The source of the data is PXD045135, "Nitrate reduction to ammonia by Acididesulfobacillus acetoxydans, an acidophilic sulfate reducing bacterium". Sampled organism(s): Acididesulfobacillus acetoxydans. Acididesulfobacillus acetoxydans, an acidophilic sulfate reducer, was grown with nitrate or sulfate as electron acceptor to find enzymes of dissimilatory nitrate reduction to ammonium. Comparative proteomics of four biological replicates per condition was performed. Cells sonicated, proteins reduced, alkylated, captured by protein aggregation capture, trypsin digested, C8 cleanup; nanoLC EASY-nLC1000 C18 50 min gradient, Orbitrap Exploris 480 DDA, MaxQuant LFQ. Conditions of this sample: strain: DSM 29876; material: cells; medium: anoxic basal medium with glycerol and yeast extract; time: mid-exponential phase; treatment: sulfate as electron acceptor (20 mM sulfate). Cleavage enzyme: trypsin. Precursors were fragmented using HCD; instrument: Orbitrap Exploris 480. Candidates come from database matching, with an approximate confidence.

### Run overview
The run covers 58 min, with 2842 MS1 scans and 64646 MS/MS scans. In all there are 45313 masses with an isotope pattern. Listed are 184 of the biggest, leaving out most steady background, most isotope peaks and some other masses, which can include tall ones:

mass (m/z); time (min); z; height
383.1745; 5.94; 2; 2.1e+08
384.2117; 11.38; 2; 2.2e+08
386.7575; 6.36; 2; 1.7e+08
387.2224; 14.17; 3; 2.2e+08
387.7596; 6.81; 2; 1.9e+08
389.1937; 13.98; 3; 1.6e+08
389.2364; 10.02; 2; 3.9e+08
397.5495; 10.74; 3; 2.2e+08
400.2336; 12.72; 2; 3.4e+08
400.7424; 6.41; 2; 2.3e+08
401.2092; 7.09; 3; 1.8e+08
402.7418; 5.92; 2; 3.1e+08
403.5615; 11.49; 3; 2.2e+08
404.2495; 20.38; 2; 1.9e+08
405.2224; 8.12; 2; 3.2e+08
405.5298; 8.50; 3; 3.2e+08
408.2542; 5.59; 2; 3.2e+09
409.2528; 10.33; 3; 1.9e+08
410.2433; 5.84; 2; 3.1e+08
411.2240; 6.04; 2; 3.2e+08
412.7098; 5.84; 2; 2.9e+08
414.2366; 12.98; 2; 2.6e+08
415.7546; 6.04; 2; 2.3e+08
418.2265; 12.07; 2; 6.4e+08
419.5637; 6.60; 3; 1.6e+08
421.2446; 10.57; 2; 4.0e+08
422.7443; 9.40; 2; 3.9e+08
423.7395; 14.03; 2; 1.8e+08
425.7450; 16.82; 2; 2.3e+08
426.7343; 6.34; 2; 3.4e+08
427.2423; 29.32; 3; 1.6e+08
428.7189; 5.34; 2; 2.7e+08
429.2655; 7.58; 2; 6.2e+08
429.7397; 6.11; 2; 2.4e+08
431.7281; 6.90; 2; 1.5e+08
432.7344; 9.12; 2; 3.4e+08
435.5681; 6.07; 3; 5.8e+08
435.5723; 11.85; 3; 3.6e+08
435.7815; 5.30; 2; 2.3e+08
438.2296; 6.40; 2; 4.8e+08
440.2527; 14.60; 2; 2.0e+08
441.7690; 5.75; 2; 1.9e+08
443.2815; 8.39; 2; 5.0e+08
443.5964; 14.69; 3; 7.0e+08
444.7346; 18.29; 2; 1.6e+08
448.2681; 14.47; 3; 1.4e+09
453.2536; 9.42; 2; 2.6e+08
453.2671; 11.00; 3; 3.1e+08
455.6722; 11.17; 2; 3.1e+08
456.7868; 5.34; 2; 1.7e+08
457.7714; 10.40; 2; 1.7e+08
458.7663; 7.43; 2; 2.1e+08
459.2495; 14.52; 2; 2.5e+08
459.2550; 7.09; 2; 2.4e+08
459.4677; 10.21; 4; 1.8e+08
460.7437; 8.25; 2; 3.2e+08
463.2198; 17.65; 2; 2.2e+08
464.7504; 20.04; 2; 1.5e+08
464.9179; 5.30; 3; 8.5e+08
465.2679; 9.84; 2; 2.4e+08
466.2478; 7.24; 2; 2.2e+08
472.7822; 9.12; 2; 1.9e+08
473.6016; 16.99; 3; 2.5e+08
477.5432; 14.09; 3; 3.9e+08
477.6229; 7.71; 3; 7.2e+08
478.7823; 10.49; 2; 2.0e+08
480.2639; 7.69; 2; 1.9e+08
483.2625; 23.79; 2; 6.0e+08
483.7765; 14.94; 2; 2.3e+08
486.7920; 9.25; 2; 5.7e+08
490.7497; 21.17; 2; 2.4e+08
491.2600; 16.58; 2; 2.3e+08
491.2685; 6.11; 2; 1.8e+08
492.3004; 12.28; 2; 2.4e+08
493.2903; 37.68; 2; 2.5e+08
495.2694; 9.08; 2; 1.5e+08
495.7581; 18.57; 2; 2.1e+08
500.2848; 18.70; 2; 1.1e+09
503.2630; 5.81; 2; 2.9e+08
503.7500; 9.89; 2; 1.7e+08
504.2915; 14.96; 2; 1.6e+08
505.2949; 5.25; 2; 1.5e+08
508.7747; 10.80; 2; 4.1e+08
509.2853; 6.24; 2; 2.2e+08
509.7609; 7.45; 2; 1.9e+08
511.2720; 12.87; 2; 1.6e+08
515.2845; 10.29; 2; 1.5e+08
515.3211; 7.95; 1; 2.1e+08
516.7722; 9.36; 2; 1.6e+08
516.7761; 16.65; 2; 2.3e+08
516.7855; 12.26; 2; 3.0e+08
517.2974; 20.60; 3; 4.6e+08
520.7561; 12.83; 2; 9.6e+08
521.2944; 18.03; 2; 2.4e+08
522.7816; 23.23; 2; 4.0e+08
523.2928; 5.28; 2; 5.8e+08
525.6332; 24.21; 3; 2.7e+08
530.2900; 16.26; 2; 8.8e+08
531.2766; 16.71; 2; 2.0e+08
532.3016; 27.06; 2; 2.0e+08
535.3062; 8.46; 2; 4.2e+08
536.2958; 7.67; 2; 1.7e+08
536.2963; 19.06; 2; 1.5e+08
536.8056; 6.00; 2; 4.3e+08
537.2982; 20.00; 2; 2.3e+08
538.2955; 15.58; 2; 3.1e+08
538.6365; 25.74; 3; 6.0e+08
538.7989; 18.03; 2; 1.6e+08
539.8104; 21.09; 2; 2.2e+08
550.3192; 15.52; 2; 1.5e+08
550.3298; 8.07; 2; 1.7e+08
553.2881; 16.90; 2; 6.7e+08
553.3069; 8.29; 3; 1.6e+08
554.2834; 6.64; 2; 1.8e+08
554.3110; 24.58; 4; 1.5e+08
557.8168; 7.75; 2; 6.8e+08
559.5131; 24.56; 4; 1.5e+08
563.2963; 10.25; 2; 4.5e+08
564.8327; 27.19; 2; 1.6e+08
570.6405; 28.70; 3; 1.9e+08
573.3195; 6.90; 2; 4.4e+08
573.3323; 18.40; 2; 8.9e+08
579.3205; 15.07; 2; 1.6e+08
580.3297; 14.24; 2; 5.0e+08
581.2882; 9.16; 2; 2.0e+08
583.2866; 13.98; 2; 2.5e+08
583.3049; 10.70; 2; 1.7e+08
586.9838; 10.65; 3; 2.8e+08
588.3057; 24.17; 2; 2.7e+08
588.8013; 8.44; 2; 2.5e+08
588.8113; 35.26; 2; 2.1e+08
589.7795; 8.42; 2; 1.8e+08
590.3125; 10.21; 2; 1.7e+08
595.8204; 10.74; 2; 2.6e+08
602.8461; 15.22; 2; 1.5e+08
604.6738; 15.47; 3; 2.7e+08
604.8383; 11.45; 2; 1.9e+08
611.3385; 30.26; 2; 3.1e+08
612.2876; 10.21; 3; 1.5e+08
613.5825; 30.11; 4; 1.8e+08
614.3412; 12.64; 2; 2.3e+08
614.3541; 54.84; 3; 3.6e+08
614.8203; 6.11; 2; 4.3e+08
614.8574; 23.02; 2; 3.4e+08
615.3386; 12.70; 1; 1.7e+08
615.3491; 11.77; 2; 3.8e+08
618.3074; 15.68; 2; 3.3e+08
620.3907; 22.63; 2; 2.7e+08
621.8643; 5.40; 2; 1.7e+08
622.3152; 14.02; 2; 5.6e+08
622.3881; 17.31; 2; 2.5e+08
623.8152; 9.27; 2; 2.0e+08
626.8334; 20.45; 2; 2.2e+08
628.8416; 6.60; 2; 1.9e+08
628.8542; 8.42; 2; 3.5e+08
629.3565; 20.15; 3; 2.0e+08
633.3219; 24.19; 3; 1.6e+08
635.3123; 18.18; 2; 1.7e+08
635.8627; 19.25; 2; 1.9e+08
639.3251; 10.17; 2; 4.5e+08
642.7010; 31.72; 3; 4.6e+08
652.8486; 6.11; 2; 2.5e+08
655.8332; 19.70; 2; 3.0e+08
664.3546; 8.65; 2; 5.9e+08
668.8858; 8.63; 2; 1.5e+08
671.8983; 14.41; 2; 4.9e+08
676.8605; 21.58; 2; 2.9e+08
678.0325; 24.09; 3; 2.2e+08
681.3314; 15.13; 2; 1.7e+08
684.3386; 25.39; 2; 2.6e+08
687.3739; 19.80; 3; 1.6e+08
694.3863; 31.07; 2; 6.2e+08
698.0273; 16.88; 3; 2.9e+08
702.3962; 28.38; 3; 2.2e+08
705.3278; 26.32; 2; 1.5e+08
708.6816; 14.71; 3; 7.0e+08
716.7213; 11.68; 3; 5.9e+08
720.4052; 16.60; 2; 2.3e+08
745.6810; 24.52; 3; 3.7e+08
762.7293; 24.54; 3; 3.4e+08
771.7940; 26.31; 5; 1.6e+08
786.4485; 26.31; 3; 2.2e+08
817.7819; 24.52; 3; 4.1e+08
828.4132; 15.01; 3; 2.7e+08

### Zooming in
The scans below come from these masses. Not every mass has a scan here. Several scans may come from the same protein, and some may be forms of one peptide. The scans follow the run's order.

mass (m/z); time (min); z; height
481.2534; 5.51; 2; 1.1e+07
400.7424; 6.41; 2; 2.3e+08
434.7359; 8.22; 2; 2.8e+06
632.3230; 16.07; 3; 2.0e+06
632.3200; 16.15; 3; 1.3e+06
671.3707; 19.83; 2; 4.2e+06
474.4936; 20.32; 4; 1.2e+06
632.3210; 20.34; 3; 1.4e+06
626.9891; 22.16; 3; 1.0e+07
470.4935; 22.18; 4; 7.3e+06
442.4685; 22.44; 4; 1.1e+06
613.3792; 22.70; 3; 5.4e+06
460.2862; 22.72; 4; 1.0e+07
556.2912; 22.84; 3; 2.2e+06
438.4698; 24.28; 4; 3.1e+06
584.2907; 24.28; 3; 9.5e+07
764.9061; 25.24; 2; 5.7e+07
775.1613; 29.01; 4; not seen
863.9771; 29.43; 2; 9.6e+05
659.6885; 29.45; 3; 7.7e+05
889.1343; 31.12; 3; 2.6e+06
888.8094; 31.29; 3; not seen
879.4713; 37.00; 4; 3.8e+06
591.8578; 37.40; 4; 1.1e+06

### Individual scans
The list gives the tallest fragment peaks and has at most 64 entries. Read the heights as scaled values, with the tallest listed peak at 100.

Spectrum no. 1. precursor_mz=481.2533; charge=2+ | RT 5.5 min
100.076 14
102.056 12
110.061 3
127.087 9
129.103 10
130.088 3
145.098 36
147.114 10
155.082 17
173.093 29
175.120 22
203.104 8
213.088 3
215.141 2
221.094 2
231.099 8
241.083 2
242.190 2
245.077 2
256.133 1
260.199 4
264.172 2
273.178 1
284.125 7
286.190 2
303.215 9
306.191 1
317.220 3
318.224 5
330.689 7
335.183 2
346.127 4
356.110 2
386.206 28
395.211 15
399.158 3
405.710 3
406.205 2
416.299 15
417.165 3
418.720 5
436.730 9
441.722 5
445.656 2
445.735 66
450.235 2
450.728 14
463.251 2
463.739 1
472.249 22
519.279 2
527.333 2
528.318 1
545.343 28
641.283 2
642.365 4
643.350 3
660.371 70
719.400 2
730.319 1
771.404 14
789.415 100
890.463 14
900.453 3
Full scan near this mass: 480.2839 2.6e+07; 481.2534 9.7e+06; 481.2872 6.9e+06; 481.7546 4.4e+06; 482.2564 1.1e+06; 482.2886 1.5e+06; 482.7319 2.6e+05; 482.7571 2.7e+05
Best candidate: ATEDELKR [99%]
Protein: Ribosome-recycling factor (frr, A0A8S0WHA8)
Marked peaks: y_6 = 789.415 | y_5 = 660.371 | y_7²⁺ = 445.735 | a_2 = 145.098 | b_2 = 173.093 | y_4 = 545.343 | y_6-H2O²⁺ = 386.206 | y_1 = 175.120 | precursor-H2O²⁺ = 472.249 | b_2-H2O = 155.082 | y_3 = 416.299 | y_6²⁺ = 395.211 | y_7 = 890.463 | y_6-H2O = 771.404 | immonium E = 102.056 | y_7-H2O²⁺ = 436.730 | y_2 = 303.215 | internal TE-CO = 203.104 | internal TE = 231.099 | b_3-H2O = 284.125 | y_5²⁺ = 330.689 | internal TED = 346.127 | y_5-H2O = 642.365 | internal TE-H2O = 213.088 | b_4 = 417.165 | y_5-NH3 = 643.350 | y_4-H2O = 527.333 | y_4-H2O²⁺ = 264.172 | internal LK = 242.190 | internal ED = 245.077 | y_2-NH3 = 286.190 | b_6-H2O = 641.283 | y_4-NH3 = 528.318 | y_4²⁺ = 273.178

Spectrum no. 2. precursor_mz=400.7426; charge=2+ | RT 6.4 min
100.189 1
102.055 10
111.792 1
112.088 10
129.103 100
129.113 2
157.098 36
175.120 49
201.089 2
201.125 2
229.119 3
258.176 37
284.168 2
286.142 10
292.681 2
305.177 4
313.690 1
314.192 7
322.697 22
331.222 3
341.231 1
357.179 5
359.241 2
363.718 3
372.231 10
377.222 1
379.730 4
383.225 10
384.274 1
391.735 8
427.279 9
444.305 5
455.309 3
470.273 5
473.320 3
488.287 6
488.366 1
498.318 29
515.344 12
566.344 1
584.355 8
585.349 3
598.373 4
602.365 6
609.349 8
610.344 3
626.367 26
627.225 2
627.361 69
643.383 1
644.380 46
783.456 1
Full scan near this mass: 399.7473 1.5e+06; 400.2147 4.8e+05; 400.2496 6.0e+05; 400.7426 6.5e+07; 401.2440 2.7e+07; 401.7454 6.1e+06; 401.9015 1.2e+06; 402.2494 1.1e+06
Best candidate: GVEALRR [99%]
Protein: Ribosome-recycling factor (frr, A0A8S0WHA8)
Marked peaks: a_2 = 129.103 | y_5-NH3 = 627.361 | y_1 = 175.120 | y_5 = 644.380 | y_4²⁺ = 258.176 | b_2 = 157.098 | y_4-NH3 = 498.318 | b_6 = 626.367 | y_5²⁺ = 322.697 | y_4 = 515.344 | y_6²⁺ = 372.231 | immonium R-NH3 = 112.088 | b_3 = 286.142 | immonium E = 102.055 | y_3-NH3 = 427.279 | precursor-H2O²⁺ = 391.735 | y_2-NH3 = 314.192 | b_4 = 357.179 | y_3 = 444.305 | internal EALR = 470.273 | b_6-NH3²⁺ = 305.177 | a_6 = 598.373 | y_2 = 331.222 | internal VE = 229.119 | y_6-NH3²⁺ = 363.718 | internal VE-CO = 201.125 | immonium R = 129.113 | internal EA = 201.089 | b_6²⁺ = 313.690 | internal ALR = 341.231

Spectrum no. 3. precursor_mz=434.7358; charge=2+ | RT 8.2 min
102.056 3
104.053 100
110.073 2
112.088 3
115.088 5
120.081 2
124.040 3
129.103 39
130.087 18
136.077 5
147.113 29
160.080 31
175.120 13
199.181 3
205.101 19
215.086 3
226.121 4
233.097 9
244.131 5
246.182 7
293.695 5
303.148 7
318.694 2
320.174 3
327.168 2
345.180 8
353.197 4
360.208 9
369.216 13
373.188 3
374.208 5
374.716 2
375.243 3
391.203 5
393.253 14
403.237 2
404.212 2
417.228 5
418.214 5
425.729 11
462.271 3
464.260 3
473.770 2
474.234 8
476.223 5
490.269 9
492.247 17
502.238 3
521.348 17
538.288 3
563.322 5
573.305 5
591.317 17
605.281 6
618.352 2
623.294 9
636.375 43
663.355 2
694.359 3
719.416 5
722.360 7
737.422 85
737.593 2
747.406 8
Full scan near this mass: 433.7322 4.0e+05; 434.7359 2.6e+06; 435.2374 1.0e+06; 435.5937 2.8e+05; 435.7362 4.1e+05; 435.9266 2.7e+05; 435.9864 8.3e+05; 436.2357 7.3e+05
Best candidate: MTDKFVK [99%]
Protein: Ribosome-recycling factor (frr, A0A8S0WHA8)
Marked peaks: immonium M = 104.053 | y_6 = 737.422 | y_5 = 636.375 | y_1-H2O = 129.103 | y_1 = 147.113 | a_2 = 205.101 | y_1-NH3 = 130.087 | y_4 = 521.348 | internal TDKF = 492.247 | y_3 = 393.253 | y_6²⁺ = 369.216 | precursor-H2O²⁺ = 425.729 | b_2 = 233.097 | y_6-H2O²⁺ = 360.208 | internal DKFV = 490.269 | b_5 = 623.294 | internal TDK = 345.180 | y_2 = 246.182 | b_5-H2O²⁺ = 303.148 | b_6 = 722.360 | b_5-H2O = 605.281 | internal DK = 244.131 | y_6-H2O = 719.416 | internal DKF = 391.203 | b_4 = 476.223 | y_3-H2O = 375.243 | a_6 = 694.359 | b_2-H2O = 215.086 | immonium F = 120.081 | y_5²⁺ = 318.694 | internal TDK-H2O = 327.168

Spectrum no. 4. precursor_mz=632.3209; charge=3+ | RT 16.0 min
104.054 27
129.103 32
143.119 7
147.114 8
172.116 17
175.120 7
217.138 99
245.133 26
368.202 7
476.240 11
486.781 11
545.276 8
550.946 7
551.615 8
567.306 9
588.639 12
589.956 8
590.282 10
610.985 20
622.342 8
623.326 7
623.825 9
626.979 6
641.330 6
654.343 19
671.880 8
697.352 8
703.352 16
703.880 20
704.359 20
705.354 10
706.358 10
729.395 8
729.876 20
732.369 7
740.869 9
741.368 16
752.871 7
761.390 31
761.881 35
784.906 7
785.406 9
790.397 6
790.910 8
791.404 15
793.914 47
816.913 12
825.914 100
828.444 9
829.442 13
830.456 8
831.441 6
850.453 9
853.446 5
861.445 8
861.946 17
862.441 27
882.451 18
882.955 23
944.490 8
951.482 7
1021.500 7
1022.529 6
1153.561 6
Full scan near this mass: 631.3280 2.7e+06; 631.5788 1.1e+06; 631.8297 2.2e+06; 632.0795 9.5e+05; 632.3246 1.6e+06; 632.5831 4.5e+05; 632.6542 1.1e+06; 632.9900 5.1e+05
Best candidate: MIEDVLKDSEERM(ox)RK [99%]
Protein: Ribosome-recycling factor (frr, A0A8S0WHA8)
Marked peaks: y_13²⁺ = 825.914 | a_2 = 217.138 | y_13-CH4SO²⁺ = 793.914 | y_1-H2O = 129.103 | y_12²⁺ = 761.390 | immonium M = 104.054 | b_2 = 245.133 | y_14²⁺ isotope = 882.955 | y_11²⁺ = 703.880 | precursor-CH4SO³⁺ = 610.985 | y_10²⁺ = 654.343 | y_14²⁺ = 882.451 | b_7 = 829.442 | y_13-H2O²⁺ = 816.913 | y_14³⁺ = 588.639 | y_7²⁺ = 476.240 | y_14-CH4SO²⁺ = 850.453 | b_8 = 944.490 | y_10-CH4SO²⁺ = 622.342 | y_11-CH4SO²⁺ = 671.880 | y_12-CH4SO²⁺ = 729.395 | y_1 = 147.114 | y_12-NH3²⁺ = 752.871 | y_13³⁺ = 550.946 | y_5²⁺ = 368.202 | y_7 = 951.482

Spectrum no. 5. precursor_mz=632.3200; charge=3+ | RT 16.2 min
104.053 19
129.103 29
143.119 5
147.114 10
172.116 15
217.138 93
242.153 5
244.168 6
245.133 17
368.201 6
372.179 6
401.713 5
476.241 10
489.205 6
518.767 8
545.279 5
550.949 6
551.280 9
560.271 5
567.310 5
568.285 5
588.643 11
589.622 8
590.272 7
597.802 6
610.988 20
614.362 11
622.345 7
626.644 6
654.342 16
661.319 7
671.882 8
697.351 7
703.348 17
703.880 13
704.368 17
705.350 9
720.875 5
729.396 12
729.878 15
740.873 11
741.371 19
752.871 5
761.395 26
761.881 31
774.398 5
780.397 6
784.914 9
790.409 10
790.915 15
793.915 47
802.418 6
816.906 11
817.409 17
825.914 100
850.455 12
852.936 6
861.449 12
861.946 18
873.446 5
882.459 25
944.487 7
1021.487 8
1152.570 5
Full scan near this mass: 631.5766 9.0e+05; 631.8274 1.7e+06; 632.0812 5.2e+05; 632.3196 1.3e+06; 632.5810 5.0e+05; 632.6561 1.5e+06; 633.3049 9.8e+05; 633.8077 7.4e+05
Same precursor as scan 4 and at about the same time. The peaks in common include that scan's y_7²⁺, y_10²⁺, y_11²⁺, y_12²⁺, y_13²⁺, y_13³⁺, y_14²⁺ and y_14³⁺.
Best candidate: MIEDVLKDSEERM(ox)RK [99%]
Protein: Ribosome-recycling factor (frr, A0A8S0WHA8)
Marked peaks: y_13²⁺ = 825.914 | a_2 = 217.138 | y_13-CH4SO²⁺ = 793.915 | y_1-H2O = 129.103 | y_12²⁺ = 761.395 | y_14²⁺ = 882.459 | precursor-CH4SO³⁺ = 610.988 | immonium M = 104.053 | y_13-NH3²⁺ = 817.409 | b_2 = 245.133 | y_10²⁺ = 654.342 | y_11²⁺ = 703.880 | y_12-CH4SO²⁺ = 729.396 | y_14-CH4SO²⁺ = 850.455 | y_13-H2O²⁺ = 816.906 | y_14³⁺ = 588.643 | y_7²⁺ = 476.241 | y_1 = 147.114 | y_13³⁺ isotope = 551.280 | y_11-CH4SO²⁺ = 671.882 | b_8 = 944.487 | y_10-CH4SO²⁺ = 622.345 | y_5²⁺ = 368.201 | precursor-NH3³⁺ = 626.644 | y_13³⁺ = 550.949 | b_4 = 489.205 | y_9²⁺ = 597.802 | y_12-NH3²⁺ = 752.871 | y_14-H2O²⁺ = 873.446

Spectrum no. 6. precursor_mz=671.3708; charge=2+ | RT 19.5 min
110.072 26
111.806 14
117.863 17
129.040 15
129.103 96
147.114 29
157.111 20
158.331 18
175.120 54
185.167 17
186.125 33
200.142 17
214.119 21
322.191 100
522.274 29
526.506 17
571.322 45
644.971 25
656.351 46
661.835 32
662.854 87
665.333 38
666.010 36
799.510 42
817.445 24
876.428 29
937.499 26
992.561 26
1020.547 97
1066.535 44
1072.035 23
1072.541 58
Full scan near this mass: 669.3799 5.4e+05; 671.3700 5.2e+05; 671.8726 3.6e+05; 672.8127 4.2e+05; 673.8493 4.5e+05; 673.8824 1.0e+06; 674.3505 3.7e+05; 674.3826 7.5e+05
Best candidate: RLPVPQEAEFR [99%]
Protein: Thioredoxin reductase (DEACI_2033, A0A8S0Y3M4)
Marked peaks: y_2 = 322.191 | b_9 = 1020.547 | precursor-NH3²⁺ = 662.854 | y_9 = 1072.541 | y_1 = 175.120 | y_7 = 876.428 | y_4 = 522.274 | a_9 = 992.561 | y_1-H2O = 157.111

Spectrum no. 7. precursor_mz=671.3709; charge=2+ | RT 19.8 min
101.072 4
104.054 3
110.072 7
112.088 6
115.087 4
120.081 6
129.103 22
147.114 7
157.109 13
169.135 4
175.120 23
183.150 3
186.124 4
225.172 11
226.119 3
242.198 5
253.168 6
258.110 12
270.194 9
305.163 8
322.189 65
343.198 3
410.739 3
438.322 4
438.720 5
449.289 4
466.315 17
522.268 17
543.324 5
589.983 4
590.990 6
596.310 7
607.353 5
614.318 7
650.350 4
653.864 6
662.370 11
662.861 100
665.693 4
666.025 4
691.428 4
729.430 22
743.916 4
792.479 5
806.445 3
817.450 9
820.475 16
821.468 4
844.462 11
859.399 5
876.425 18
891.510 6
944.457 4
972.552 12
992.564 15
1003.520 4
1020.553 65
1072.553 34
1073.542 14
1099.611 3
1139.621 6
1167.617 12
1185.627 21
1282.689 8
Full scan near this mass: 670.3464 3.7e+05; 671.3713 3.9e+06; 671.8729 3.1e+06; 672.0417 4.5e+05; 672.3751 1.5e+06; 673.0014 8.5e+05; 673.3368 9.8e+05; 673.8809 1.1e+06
The same precursor as scan 6 and at about the same time. Recurring here: scan 6's b_9, y_1, y_2, y_4, y_7 and y_9.
Best candidate: RLPVPQEAEFR [99%]
Protein: Thioredoxin reductase (DEACI_2033, A0A8S0Y3M4)
Marked peaks: precursor-NH3²⁺ = 662.861 | y_2 = 322.189 | b_9 = 1020.553 | y_9 = 1072.553 | y_1 = 175.120 | y_10 = 1185.627 | y_7 = 876.425 | b_4 = 466.315 | y_4 = 522.268 | b_7 = 820.475 | a_9 = 992.564 | y_1-H2O = 157.109 | b_10 = 1167.617 | internal QE = 258.110 | precursor-H2O²⁺ = 662.370 | b_2 = 270.194 | y_2-NH3 = 305.163 | b_2-NH3 = 253.168 | a_10 = 1139.621 | b_8 = 891.510 | immonium F = 120.081 | immonium R-NH3 = 112.088 | a_2 = 242.198 | a_7 = 792.479 | y_7²⁺ = 438.720 | y_7-NH3 = 859.399 | b_6 = 691.428 | a_4 = 438.322 | b_9-NH3 = 1003.520 | b_4-NH3 = 449.289 | immonium Q = 101.072 | b_7²⁺ = 410.739 | internal PQ = 226.119

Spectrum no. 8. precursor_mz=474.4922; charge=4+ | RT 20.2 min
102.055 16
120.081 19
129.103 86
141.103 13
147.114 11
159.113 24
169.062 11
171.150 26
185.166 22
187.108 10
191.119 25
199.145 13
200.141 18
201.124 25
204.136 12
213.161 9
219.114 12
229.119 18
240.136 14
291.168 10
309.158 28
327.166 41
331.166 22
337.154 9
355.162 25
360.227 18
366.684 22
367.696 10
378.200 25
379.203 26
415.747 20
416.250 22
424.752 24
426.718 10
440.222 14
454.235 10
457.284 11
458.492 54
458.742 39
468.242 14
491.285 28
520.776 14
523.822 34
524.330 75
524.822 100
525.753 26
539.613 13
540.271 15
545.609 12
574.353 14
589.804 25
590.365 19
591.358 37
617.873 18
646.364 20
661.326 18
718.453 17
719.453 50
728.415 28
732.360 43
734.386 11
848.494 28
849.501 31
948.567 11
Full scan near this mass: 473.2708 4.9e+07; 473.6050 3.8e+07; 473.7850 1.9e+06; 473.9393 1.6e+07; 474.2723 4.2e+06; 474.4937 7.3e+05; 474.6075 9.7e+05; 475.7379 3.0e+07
Best candidate: M(ox)IEDVLKDSEERMRK [90%]
Protein: Ribosome-recycling factor (frr, A0A8S0WHA8)
Marked peaks: y_1-H2O = 129.103 | precursor-CH4SO⁴⁺ = 458.492 | precursor-CH4SO⁴⁺ isotope = 458.742 | y_8²⁺ = 525.753 | y_9²⁺ = 589.804 | y_4 = 590.365 | immonium E = 102.055 | b_5-CH4SO = 540.271 | y_7²⁺ = 468.242 | y_13³⁺ = 545.609 | y_1 = 147.114
Likely interfering peptide: EGSVVVEKVLSSGK, charge 3, m/z 473.27; its peaks: y_2 = 204.136 | y_3 = 291.168 | y_4 = 378.200 | y_5 = 491.285 | y_7 = 718.453

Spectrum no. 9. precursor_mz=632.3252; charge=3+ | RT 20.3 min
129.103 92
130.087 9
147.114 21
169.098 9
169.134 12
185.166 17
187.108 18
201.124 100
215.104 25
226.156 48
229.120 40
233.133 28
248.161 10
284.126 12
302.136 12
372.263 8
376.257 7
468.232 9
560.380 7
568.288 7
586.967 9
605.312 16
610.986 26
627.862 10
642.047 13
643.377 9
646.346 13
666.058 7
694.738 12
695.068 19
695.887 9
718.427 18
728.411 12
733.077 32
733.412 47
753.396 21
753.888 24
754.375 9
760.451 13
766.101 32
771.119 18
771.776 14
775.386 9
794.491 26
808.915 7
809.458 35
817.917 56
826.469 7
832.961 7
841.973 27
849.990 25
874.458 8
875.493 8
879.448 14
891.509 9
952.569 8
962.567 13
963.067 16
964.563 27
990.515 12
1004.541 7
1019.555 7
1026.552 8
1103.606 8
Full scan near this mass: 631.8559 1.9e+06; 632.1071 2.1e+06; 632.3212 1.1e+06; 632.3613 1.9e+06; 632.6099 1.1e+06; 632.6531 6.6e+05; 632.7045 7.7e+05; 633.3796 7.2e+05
Best candidate: M(ox)IEDVLKDSEERMRK [90%]
Protein: Ribosome-recycling factor (frr, A0A8S0WHA8)
Marked peaks: y_1-H2O = 129.103 | y_13²⁺ = 817.917 | a_2 = 233.133 | precursor-CH4SO³⁺ = 610.986 | y_1 = 147.114 | y_12²⁺ = 753.396 | y_10²⁺ = 646.346 | y_1-NH3 = 130.087 | y_11²⁺ = 695.887 | y_14²⁺ = 874.458 | y_13-H2O²⁺ = 808.915

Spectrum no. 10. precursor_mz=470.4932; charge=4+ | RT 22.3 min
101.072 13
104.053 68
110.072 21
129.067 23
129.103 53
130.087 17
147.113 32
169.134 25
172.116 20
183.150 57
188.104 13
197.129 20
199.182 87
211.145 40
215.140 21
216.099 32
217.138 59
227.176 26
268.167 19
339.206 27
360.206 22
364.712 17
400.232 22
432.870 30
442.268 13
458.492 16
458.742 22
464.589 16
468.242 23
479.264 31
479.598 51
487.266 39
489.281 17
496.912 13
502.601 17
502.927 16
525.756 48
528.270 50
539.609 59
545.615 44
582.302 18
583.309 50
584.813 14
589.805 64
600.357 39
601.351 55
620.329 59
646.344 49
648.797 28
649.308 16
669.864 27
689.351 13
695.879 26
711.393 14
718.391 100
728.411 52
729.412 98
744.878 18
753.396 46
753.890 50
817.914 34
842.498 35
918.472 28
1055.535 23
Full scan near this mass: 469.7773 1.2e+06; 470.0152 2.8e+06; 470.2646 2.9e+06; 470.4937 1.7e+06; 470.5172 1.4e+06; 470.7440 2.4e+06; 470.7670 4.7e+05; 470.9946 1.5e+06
Against scan 5, this peptide measures about 15.99 Da lighter. Shared peaks include that scan's y_1. Moved by the same mass, divided by the ion's charge: that scan's y_5²⁺ to 360.206, y_7²⁺ to 468.242, y_9²⁺ to 589.805, y_10²⁺ to 646.344, y_11²⁺ to 695.879.
Best candidate: MIEDVLKDSEERMRK [99%]
Protein: Ribosome-recycling factor (frr, A0A8S0WHA8)
Marked peaks: immonium M = 104.053 | y_9²⁺ = 589.805 | a_2 = 217.138 | y_1-H2O = 129.103 | y_14³⁺ = 583.309 | y_10²⁺ = 646.344 | y_8²⁺ = 525.756 | y_12²⁺ = 753.396 | y_13³⁺ = 545.615 | y_13²⁺ = 817.914 | y_1 = 147.113 | y_11²⁺ = 695.879 | y_7²⁺ = 468.242 | y_5²⁺ = 360.206 | y_12-NH3²⁺ = 744.878 | y_12³⁺ = 502.601 | y_1-NH3 = 130.087
Likely interfering peptide: LLTNPVALHGDEKGWVK, charge 4, m/z 470.01; its peaks: b_2 = 227.176 | b_4 = 442.268 | y_4 = 489.281 | y_8 = 918.472 | y_9 = 1055.535

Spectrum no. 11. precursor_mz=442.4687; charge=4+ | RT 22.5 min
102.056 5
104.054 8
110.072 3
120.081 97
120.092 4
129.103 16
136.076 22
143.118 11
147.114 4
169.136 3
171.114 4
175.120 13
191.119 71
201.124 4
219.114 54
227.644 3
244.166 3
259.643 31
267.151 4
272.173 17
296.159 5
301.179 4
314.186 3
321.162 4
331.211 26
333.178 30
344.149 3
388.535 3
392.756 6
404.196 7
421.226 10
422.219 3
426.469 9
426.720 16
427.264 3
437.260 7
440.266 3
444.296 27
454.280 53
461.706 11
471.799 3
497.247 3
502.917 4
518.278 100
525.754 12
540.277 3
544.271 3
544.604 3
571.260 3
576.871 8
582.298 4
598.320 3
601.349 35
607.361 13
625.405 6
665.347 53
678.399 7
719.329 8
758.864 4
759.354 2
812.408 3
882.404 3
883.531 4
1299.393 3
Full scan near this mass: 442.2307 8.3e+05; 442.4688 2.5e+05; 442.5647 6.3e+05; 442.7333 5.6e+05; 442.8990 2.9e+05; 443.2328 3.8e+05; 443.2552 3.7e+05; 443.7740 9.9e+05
Against scan 8, the neutral mass is about 128.09 Da lighter. Moved by the same mass, divided by the ion's charge: that scan's y_7²⁺ to 404.196 (y_6²⁺ here), y_8²⁺ to 461.706 (y_7²⁺ here), y_9²⁺ to 525.754 (y_8²⁺ here), y_13³⁺ to 502.917 (y_12³⁺ here).
Best candidate: M(ox)IEDVLKDSEERMR [90%]
Protein: Ribosome-recycling factor (frr, A0A8S0WHA8)
Marked peaks: precursor-CH4SO⁴⁺ isotope = 426.720 | y_1 = 175.120 | y_8²⁺ = 525.754 | y_7²⁺ = 461.706 | precursor-CH4SO⁴⁺ = 426.469 | immonium M = 104.054 | y_6²⁺ = 404.196 | immonium E = 102.056 | y_4²⁺ = 296.159 | y_9²⁺ = 582.298 | y_12³⁺ = 502.917 | y_9³⁺ = 388.535

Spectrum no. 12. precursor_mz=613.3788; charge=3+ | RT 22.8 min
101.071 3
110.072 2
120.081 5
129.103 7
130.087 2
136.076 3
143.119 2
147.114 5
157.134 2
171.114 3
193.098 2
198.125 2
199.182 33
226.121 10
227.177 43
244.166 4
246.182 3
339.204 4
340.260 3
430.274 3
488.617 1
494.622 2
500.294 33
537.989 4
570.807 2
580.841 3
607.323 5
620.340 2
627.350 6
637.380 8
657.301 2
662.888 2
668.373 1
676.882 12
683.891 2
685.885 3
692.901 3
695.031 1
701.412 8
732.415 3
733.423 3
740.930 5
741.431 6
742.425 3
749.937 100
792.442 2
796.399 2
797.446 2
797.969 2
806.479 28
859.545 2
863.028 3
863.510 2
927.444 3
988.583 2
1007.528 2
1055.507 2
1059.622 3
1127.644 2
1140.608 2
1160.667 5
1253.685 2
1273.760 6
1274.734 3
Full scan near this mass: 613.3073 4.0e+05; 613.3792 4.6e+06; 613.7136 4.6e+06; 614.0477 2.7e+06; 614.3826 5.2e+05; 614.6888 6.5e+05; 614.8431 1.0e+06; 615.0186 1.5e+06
Best candidate: LIIPQLTAEKRSEIVK [99%]
Protein: Ribosome-recycling factor (frr, A0A8S0WHA8)
Marked peaks: y_13²⁺ = 749.937 | b_2 = 227.177 | y_13³⁺ = 500.294 | a_2 = 199.182 | y_14²⁺ = 806.479 | internal PQ = 226.121 | y_12²⁺ = 701.412 | y_11²⁺ = 637.380 | y_1-H2O = 129.103 | y_13-NH3²⁺ = 741.431 | y_11 = 1273.760 | y_1 = 147.114 | y_10 = 1160.667 | y_13-H2O²⁺ = 740.930 | y_14³⁺ = 537.989 | internal IPQ = 339.204 | y_2 = 246.182 | y_7²⁺ = 430.274 | y_10²⁺ = 580.841 | y_12-NH3²⁺ = 692.901 | b_3 = 340.260 | immonium Q = 101.071 | y_15²⁺ = 863.028 | y_9 = 1059.622 | internal PQ-CO = 198.125 | y_1-NH3 = 130.087 | y_8 = 988.583 | y_14-NH3²⁺ = 797.969 | y_7 = 859.545

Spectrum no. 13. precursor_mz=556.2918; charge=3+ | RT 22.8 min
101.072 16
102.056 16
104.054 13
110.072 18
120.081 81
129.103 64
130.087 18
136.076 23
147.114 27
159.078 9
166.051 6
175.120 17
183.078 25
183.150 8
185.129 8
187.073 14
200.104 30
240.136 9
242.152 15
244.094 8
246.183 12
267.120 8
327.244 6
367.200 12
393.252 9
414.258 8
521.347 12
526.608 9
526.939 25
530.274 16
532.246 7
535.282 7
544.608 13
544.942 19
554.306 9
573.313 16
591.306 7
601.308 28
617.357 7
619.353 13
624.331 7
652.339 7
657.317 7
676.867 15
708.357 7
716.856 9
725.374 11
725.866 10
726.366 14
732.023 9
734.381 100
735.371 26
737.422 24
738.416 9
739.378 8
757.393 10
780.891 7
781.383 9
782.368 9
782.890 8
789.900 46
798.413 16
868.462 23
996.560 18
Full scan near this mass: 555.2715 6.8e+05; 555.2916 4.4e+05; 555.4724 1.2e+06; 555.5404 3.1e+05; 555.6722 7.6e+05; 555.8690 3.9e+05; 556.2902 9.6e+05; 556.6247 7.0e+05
Relative to scan 3, the neutral mass is about 798.40 Da heavier. The peaks in common include that scan's y_1, y_2, y_3, y_4 and y_6.
Best candidate: AQDDLQKMTDKFVK [99%]
Protein: Ribosome-recycling factor (frr, A0A8S0WHA8)
Marked peaks: y_12²⁺ = 734.381 | immonium F = 120.081 | y_1-H2O = 129.103 | y_13-NH3²⁺ = 789.900 | b_2 = 200.104 | y_1 = 147.114 | b_2-NH3 = 183.078 | y_6 = 737.422 | y_7 = 868.462 | y_8 = 996.560 | y_1-NH3 = 130.087 | immonium Q = 101.072 | y_13²⁺ = 798.413 | y_11²⁺ = 676.867 | internal LQ = 242.152 | y_12-NH3²⁺ isotope = 726.366 | y_10²⁺ = 619.353 | immonium M = 104.054 | y_2 = 246.183 | y_4 = 521.347 | y_12-H2O²⁺ = 725.374 | y_12-NH3²⁺ = 725.866 | b_7-NH3 = 782.368 | y_3 = 393.252 | b_7-H2O = 781.383 | internal QD = 244.094

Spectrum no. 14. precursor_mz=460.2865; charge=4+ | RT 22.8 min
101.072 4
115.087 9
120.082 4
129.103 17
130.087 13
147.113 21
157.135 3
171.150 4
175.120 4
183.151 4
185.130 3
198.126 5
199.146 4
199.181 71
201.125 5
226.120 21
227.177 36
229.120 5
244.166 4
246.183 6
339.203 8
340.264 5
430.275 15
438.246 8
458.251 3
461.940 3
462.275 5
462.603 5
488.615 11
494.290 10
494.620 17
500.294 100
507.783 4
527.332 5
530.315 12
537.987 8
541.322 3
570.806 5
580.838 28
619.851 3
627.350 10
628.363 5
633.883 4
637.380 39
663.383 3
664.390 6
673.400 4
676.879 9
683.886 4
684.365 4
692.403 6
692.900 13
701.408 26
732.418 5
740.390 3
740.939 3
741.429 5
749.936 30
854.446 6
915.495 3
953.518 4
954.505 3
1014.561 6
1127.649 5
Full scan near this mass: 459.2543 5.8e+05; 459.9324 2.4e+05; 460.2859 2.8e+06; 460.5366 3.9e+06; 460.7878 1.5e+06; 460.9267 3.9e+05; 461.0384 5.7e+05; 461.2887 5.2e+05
Same neutral mass as scan 12, in a different charge state and at about the same time. Shared peaks include scan 12's y_2, y_7²⁺, y_10²⁺, y_11²⁺, y_12²⁺, y_13²⁺, y_13³⁺ and y_14³⁺.
Best candidate: LIIPQLTAEKRSEIVK [99%]
Protein: Ribosome-recycling factor (frr, A0A8S0WHA8)
Marked peaks: y_13³⁺ = 500.294 | a_2 = 199.181 | y_11²⁺ = 637.380 | b_2 = 227.177 | y_13²⁺ = 749.936 | y_10²⁺ = 580.838 | y_12²⁺ = 701.408 | internal PQ = 226.120 | y_1 = 147.113 | y_1-H2O = 129.103 | y_7²⁺ = 430.275 | y_12-NH3²⁺ = 692.900 | y_1-NH3 = 130.087 | y_9²⁺ = 530.315 | y_14³⁺ = 537.987 | internal IPQ = 339.203 | y_2 = 246.183 | y_12-H2O²⁺ = 692.403 | b_3 = 340.264 | internal PQ-CO = 198.126 | y_13-NH3²⁺ = 741.429 | immonium Q = 101.072 | y_13-H2O²⁺ = 740.939

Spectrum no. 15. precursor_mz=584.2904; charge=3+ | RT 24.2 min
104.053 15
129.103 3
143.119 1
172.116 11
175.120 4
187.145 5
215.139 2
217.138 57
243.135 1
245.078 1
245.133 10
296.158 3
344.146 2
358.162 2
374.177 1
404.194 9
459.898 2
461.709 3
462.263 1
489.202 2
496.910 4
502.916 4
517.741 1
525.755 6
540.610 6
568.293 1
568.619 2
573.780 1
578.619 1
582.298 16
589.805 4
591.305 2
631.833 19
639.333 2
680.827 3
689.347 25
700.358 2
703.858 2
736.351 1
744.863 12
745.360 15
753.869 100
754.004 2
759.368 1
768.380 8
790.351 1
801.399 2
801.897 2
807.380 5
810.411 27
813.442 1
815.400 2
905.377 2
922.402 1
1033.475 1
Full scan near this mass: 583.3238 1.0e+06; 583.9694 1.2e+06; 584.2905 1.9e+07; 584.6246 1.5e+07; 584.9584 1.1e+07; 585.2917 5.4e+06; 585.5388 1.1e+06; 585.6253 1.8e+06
Compared with scan 11, this peptide measures about 16.00 Da lighter. Recurring here: that scan's y_1, y_4²⁺, y_6²⁺, y_7²⁺, y_8²⁺, y_9²⁺ and y_12³⁺.
Best candidate: MIEDVLKDSEERMR [99%]
Protein: Ribosome-recycling factor (frr, A0A8S0WHA8)
Marked peaks: y_12²⁺ = 753.869 | a_2 = 217.138 | y_13²⁺ = 810.411 | y_11²⁺ = 689.347 | y_10²⁺ = 631.833 | y_9²⁺ = 582.298 | immonium M = 104.053 | y_12-NH3²⁺ = 745.360 | y_12-H2O²⁺ = 744.863 | b_2 = 245.133 | y_6²⁺ = 404.194 | y_13³⁺ = 540.610 | y_8²⁺ = 525.755 | y_6 = 807.380 | y_12³⁺ = 502.916 | y_1 = 175.120 | y_4²⁺ = 296.158 | y_7²⁺ = 461.709 | y_11-NH3²⁺ = 680.827 | internal EDV = 344.146 | internal IE-CO = 215.139 | y_13-NH3²⁺ = 801.897 | y_11³⁺ = 459.898 | b_4 = 489.202 | y_7-NH3 = 905.377 | y_4 = 591.305 | internal IED = 358.162 | y_13-H2O²⁺ = 801.399 | y_6-NH3 = 790.351 | y_7 = 922.402 | y_3 = 462.263 | internal IE = 243.135 | precursor-NH3³⁺ = 578.619 | internal ED = 245.078 | b_3 = 374.177 | y_9-NH3²⁺ = 573.780 | y_8-NH3 = 1033.475

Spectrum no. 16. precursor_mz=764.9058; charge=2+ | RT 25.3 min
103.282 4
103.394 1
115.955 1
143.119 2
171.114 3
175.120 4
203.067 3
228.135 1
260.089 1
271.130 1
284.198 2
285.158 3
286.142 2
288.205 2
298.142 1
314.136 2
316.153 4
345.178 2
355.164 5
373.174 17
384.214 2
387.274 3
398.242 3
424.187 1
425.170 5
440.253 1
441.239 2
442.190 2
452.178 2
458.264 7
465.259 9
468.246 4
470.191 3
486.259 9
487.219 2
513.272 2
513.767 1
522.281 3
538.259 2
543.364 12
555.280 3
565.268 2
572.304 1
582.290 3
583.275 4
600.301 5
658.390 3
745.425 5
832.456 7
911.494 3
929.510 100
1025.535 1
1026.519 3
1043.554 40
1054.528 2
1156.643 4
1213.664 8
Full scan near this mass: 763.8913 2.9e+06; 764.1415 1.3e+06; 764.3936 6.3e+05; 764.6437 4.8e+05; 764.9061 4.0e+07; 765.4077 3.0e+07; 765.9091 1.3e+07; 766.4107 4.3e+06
Best candidate: SDLGLNPSSDGVVIR [99%]
Protein: Ribosome-recycling factor (frr, A0A8S0WHA8)
Marked peaks: y_9 = 929.510 | y_10 = 1043.554 | b_4 = 373.174 | y_5 = 543.364 | y_9²⁺ = 465.259 | b_5 = 486.259 | y_12 = 1213.664 | a_5 = 458.264 | y_8 = 832.456 | b_4-H2O = 355.164 | y_7 = 745.425 | b_6 = 600.301 | y_11 = 1156.643 | b_3 = 316.153 | y_1 = 175.120 | b_5-H2O = 468.246 | b_6-NH3 = 583.275 | internal LG = 171.114 | y_3 = 387.274 | internal LGLN = 398.242 | y_10²⁺ = 522.281 | b_2 = 203.067 | y_6 = 658.390 | y_9-H2O = 911.494 | internal GLN = 285.158 | y_10-NH3 = 1026.519 | b_6-H2O = 582.290 | y_2 = 288.205 | internal DLG = 286.142 | internal LG-CO = 143.119 | a_4 = 345.178 | y_10-H2O²⁺ = 513.272 | internal LGL = 284.198 | internal LN = 228.135 | b_3-H2O = 298.142 | y_10-H2O = 1025.535 | internal SDG = 260.089 | a_6 = 572.304 | y_10-NH3²⁺ = 513.767

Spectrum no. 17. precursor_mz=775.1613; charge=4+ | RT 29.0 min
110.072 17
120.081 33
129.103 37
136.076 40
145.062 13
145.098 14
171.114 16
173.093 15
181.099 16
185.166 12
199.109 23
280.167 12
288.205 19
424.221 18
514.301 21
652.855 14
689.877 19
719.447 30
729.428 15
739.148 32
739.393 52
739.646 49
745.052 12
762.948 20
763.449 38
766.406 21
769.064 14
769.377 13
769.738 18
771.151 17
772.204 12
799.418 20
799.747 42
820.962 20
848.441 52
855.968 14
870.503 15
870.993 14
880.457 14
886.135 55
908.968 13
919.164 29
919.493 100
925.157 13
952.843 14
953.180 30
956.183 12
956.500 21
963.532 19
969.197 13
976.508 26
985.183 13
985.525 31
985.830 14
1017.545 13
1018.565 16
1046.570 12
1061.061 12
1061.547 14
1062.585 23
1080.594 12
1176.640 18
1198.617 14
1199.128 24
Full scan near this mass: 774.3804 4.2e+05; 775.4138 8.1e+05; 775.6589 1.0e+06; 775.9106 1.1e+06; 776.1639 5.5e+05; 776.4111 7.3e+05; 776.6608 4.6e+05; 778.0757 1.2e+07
Best candidate: GSPTVLFFQSGHEVGQHLNGYISKPEIR [99%]
Protein: Thioredoxin reductase (DEACI_2033, A0A8S0Y3M4)
Marked peaks: y_23³⁺ = 886.135 | y_22³⁺ = 848.441 | y_26⁴⁺ isotope = 739.393 | y_26⁴⁺ 2nd isotope = 739.646 | y_21³⁺ isotope = 799.747 | immonium Y = 136.076 | immonium F = 120.081 | y_26⁴⁺ = 739.148 | y_26³⁺ isotope = 985.525 | y_25³⁺ isotope = 953.180 | y_24³⁺ = 919.164 | y_21²⁺ isotope = 1199.128 | y_9 = 1062.585 | y_4 = 514.301 | y_21³⁺ = 799.418 | y_2 = 288.205 | y_10 = 1176.640 | b_5-H2O = 424.221 | immonium H = 110.072 | y_6 = 729.428 | y_25³⁺ = 952.843 | y_15²⁺ = 855.968 | y_21²⁺ = 1198.617 | y_18²⁺ = 1017.545 | b_2 = 145.062 | y_26³⁺ = 985.183 | y_19²⁺ = 1061.061

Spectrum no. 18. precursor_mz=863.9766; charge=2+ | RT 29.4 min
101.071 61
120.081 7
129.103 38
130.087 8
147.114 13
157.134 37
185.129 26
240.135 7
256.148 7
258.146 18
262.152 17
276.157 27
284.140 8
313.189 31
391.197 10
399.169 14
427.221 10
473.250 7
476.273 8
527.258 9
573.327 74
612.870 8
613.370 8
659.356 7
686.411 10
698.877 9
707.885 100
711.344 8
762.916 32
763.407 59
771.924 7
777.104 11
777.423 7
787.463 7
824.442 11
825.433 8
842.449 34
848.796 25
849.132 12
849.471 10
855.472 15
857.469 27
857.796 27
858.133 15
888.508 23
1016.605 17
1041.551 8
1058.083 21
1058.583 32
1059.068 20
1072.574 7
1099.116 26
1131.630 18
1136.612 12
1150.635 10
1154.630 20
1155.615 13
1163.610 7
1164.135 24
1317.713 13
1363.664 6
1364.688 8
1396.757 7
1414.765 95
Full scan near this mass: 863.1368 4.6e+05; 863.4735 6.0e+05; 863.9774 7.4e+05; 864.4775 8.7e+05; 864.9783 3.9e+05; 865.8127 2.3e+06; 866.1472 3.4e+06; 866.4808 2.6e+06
Best candidate: AIQPWDKTTLPSIEK [99%]
Protein: Ribosome-recycling factor (frr, A0A8S0WHA8)
Marked peaks: y_12²⁺ = 707.885 | y_12 = 1414.765 | y_5 = 573.327 | immonium Q = 101.071 | y_13-NH3²⁺ = 763.407 | y_1-H2O = 129.103 | a_2 = 157.134 | y_13-H2O²⁺ = 762.916 | b_3 = 313.189 | y_2 = 276.157 | b_2 = 185.129 | y_8 = 888.508 | b_10 = 1154.630 | y_10 = 1131.630 | y_2-H2O = 258.146 | y_9 = 1016.605 | precursor-NH3²⁺ = 855.472 | internal PWD = 399.169 | y_1 = 147.114 | y_11 = 1317.713 | b_10-H2O = 1136.612 | y_6 = 686.411 | internal PSIE = 427.221 | y_12-H2O²⁺ = 698.877 | b_6 = 711.344 | y_4 = 476.273 | y_1-NH3 = 130.087 | b_9 = 1041.551 | internal PW = 284.140 | y_13²⁺ = 771.924 | internal PW-CO = 256.148 | y_7 = 787.463 | y_11²⁺ = 659.356 | y_12-H2O = 1396.757

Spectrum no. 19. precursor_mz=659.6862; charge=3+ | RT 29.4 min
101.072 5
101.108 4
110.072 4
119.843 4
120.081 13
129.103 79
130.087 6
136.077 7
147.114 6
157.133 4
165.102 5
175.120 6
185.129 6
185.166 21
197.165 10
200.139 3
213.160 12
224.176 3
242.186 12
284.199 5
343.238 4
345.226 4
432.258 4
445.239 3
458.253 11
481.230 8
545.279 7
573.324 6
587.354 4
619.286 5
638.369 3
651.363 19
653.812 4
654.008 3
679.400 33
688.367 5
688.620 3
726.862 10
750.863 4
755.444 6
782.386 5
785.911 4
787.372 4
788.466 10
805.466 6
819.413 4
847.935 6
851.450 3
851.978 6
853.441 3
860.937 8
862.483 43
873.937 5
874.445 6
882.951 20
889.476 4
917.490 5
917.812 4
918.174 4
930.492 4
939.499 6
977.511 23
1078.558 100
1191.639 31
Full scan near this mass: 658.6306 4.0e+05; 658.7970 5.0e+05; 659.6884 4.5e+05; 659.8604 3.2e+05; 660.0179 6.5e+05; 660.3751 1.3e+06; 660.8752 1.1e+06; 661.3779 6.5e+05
Best candidate: VLAIQPWDKTTLPSIEK and a calcium ion in place of two protons (+37.947 Da), position not fixed by the fragments [90%]
Protein: Ribosome-recycling factor (frr, A0A8S0WHA8)
Marked peaks: y_1-H2O = 129.103 | a_2 = 185.166 | y_15²⁺ = 882.951 | b_2 = 213.160 | y_12²⁺ = 726.862 | b_9²⁺ = 545.279 | y_5 = 573.324 | y_1 = 147.114 | y_15-NH3²⁺ = 874.445 | y_16²⁺ = 939.499 | y_1-NH3 = 130.087 | y_15-H2O²⁺ = 873.937 | y_13-NH3²⁺ = 782.386 | immonium Q = 101.072 | b_3 = 284.199 | b_14-H2O²⁺ = 785.911 | y_16-H2O²⁺ = 930.492 | immonium K = 101.108 | b_15²⁺ = 851.450 | precursor-NH3³⁺ = 654.008

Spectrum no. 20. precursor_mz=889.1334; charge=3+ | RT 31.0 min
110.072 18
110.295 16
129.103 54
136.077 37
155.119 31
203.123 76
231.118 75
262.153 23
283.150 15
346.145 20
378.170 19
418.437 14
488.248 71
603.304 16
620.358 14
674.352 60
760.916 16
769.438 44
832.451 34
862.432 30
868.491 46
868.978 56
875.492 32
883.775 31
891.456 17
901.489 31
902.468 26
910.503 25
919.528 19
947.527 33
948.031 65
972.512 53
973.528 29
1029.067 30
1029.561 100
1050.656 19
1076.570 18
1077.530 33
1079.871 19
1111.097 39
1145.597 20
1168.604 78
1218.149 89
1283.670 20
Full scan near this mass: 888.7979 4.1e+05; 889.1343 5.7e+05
Best candidate: VMVDYYGTPTPVKQ(deam)LANLSVPESR [30%]; else VMVDYYGTPTPVKQLANLSVPESR at M+1 [25%]; else something else [45%]
Protein: Ribosome-recycling factor (frr, A0A8S0WHA8), if the peptide is right
Marked peaks under the best match: y_19²⁺ = 1029.561 | y_22²⁺ = 1218.149 | y_21²⁺ = 1168.604 | a_2 = 203.123 | b_2 = 231.118 | y_4 = 488.248 | y_18²⁺ = 948.031 | y_6 = 674.352 | y_16²⁺ = 868.978 | y_9 = 972.512 | y_7-H2O = 769.438 | y_20²⁺ = 1111.097 | immonium Y = 136.077 | y_8 = 901.489 | y_17-H2O²⁺ = 910.503 | y_2 = 262.153 | y_23²⁺ = 1283.670 | internal MVD = 346.145 | y_17²⁺ = 919.528 | internal VDY = 378.170 | y_14-H2O²⁺ = 760.916

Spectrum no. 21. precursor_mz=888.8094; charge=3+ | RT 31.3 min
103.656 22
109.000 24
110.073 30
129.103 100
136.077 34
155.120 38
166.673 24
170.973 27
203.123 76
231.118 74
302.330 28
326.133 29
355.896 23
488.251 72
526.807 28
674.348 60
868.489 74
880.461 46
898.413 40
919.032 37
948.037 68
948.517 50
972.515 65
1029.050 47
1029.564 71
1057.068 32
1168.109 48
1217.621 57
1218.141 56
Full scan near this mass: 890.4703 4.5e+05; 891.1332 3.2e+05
Best candidate: VMVDYYGTPTPVKQLANLSVPESR [90%]
Protein: Ribosome-recycling factor (frr, A0A8S0WHA8)
Marked peaks: a_2 = 203.123 | y_16²⁺ = 868.489 | b_2 = 231.118 | y_4 = 488.251 | y_9 = 972.515 | y_6 = 674.348 | y_22²⁺ = 1217.621 | y_21²⁺ = 1168.109 | y_19²⁺ = 1029.050 | immonium Y = 136.077

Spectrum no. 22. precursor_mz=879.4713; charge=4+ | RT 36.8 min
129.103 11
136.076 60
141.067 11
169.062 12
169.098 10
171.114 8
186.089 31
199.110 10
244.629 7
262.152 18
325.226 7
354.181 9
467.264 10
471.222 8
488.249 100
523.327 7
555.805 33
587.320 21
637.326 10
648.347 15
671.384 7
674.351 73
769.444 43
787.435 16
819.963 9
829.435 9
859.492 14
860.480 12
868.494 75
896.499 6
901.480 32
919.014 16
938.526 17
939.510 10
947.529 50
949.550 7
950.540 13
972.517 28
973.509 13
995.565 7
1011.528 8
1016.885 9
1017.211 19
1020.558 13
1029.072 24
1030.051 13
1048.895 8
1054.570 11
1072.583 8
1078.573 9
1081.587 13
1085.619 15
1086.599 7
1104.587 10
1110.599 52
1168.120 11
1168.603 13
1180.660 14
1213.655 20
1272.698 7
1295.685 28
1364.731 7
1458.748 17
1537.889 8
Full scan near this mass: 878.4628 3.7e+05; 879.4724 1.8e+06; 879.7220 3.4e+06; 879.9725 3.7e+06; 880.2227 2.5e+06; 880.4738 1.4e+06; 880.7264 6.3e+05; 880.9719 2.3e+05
Relative to scan 21, this peptide measures about 850.45 Da heavier. The peaks in common include that scan's y_4, y_6, y_9, y_16²⁺, y_19²⁺ and y_21²⁺. Moved by the same mass: scan 21's b_2 to 1081.587 (b_10 here).
Best candidate: ANPALLDRVMVDYYGTPTPVKQLANLSVPESR [99%]
Protein: Ribosome-recycling factor (frr, A0A8S0WHA8)
Marked peaks: y_4 = 488.249 | y_16²⁺ = 868.494 | y_6 = 674.351 | immonium Y = 136.076 | y_20²⁺ = 1110.599 | y_18²⁺ = 947.529 | y_14²⁺ = 769.444 | y_8 = 901.480 | b_2 = 186.089 | b_12 = 1295.685 | y_9 = 972.517 | y_19²⁺ = 1029.072 | y_5 = 587.320 | y_11 = 1213.655 | y_2 = 262.152 | b_13 = 1458.748 | y_18-H2O²⁺ = 938.526 | y_7 = 787.435 | y_17²⁺ = 919.014 | b_12²⁺ = 648.347 | y_16-H2O²⁺ = 859.492 | b_11 = 1180.660 | b_10 = 1081.587 | y_19-NH3²⁺ = 1020.558 | b_9 = 950.540 | b_2-NH3 = 169.062 | y_21²⁺ = 1168.120 | y_28³⁺ = 1054.570 | b_5 = 467.264 | internal PA = 169.098 | internal TP = 199.110 | b_4 = 354.181 | y_15²⁺ = 819.963 | internal TP-CO = 171.114 | y_14 = 1537.889 | y_4-NH3 = 471.222 | b_25²⁺ = 1364.731 | y_4²⁺ = 244.629 | internal PVK = 325.226 | y_12²⁺ = 671.384 | internal PTPVK = 523.327

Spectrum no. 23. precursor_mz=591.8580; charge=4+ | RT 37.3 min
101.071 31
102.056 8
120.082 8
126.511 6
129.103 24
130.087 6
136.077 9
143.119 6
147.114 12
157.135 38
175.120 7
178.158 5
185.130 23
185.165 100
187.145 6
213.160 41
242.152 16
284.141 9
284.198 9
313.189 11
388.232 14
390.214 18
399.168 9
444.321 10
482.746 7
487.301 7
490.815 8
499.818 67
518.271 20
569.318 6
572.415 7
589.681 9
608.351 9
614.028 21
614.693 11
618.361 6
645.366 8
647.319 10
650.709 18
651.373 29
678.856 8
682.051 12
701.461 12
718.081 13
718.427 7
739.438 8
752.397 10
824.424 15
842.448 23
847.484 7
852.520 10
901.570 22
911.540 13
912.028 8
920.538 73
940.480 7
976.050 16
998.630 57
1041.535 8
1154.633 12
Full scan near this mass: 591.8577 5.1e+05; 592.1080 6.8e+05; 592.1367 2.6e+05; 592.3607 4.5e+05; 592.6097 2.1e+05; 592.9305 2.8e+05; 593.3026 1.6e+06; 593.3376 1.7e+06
Relative to scan 19, the neutral mass is about 387.37 Da heavier. The peaks in common include scan 19's b_2, b_3 and y_1. Shifted by that mass, divided by the ion's charge: scan 19's y_12²⁺ to 920.538 (y_16²⁺ here).
Best candidate: VLAIQPWDKTTLPSIEKAILK [99%]
Protein: Ribosome-recycling factor (frr, A0A8S0WHA8)
Marked peaks: a_2 = 185.165 | y_16²⁺ = 920.538 | y_9²⁺ = 499.818 | y_9 = 998.630 | b_2 = 213.160 | internal LA-CO = 157.135 | immonium Q = 101.071 | y_1-H2O = 129.103 | internal LA = 185.130 | y_8 = 901.570 | y_16³⁺ = 614.028 | internal IQ = 242.152 | y_17-NH3²⁺ = 976.050 | y_16-H2O²⁺ = 911.540 | y_19³⁺ = 718.081 | y_1 = 147.114 | y_6 = 701.461 | internal AIQ = 313.189 | y_4 = 444.321 | internal PWD = 399.168 | internal PW = 284.141 | b_3 = 284.198 | immonium E = 102.056 | y_16-NH3²⁺ = 912.028 | y_9-H2O²⁺ = 490.815 | y_5 = 572.415 | y_3²⁺ = 187.145 | y_1-NH3 = 130.087

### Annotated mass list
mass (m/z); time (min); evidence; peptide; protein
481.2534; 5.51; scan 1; ATEDELKR; frr
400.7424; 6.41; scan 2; GVEALRR; frr
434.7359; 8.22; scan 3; MTDKFVK; frr
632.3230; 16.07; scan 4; MIEDVLKDSEERM(ox)RK; frr
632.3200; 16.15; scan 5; MIEDVLKDSEERM(ox)RK; frr
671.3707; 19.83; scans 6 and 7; RLPVPQEAEFR; Thioredoxin reductase (A0A8S0Y3M4)
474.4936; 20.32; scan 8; M(ox)IEDVLKDSEERMRK; frr
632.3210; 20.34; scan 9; M(ox)IEDVLKDSEERMRK; frr
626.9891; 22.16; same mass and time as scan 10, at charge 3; MIEDVLKDSEERMRK; frr
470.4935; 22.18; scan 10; MIEDVLKDSEERMRK; frr
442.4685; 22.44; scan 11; M(ox)IEDVLKDSEERMR; frr
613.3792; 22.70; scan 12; LIIPQLTAEKRSEIVK; frr
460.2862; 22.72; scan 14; LIIPQLTAEKRSEIVK; frr
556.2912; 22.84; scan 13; AQDDLQKMTDKFVK; frr
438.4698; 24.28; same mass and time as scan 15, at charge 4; MIEDVLKDSEERMR; frr
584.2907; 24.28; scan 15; MIEDVLKDSEERMR; frr
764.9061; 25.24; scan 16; SDLGLNPSSDGVVIR; frr
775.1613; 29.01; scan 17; GSPTVLFFQSGHEVGQHLNGYISKPEIR; Thioredoxin reductase (A0A8S0Y3M4)
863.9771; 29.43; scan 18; AIQPWDKTTLPSIEK; frr
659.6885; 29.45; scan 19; VLAIQPWDKTTLPSIEK with a calcium ion in place of two protons (+37.947 Da); the site is not settled; frr
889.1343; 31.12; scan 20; VMVDYYGTPTPVKQ(deam)LANLSVPESR (only a guess); frr, if the peptide is right
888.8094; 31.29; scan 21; VMVDYYGTPTPVKQLANLSVPESR; frr
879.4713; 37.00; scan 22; ANPALLDRVMVDYYGTPTPVKQLANLSVPESR; frr
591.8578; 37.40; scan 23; VLAIQPWDKTTLPSIEKAILK; frr

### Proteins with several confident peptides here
- Scans 1, 2, 3, 4, 5, 8, 9, 10, 11, 12, 13, 14, 15, 16, 18, 19, 21, 22 and 23: 13 peptides of Ribosome-recycling factor (frr, A0A8S0WHA8). These scans cover residues 1-22, 32-115 and 148-169 of its 185 residues. Scan 20 may belong here too.
- Scans 6, 7 and 17: 2 peptides of Thioredoxin reductase (DEACI_2033, A0A8S0Y3M4). These scans cover residues 72-99 and 233-243 of its 427 residues.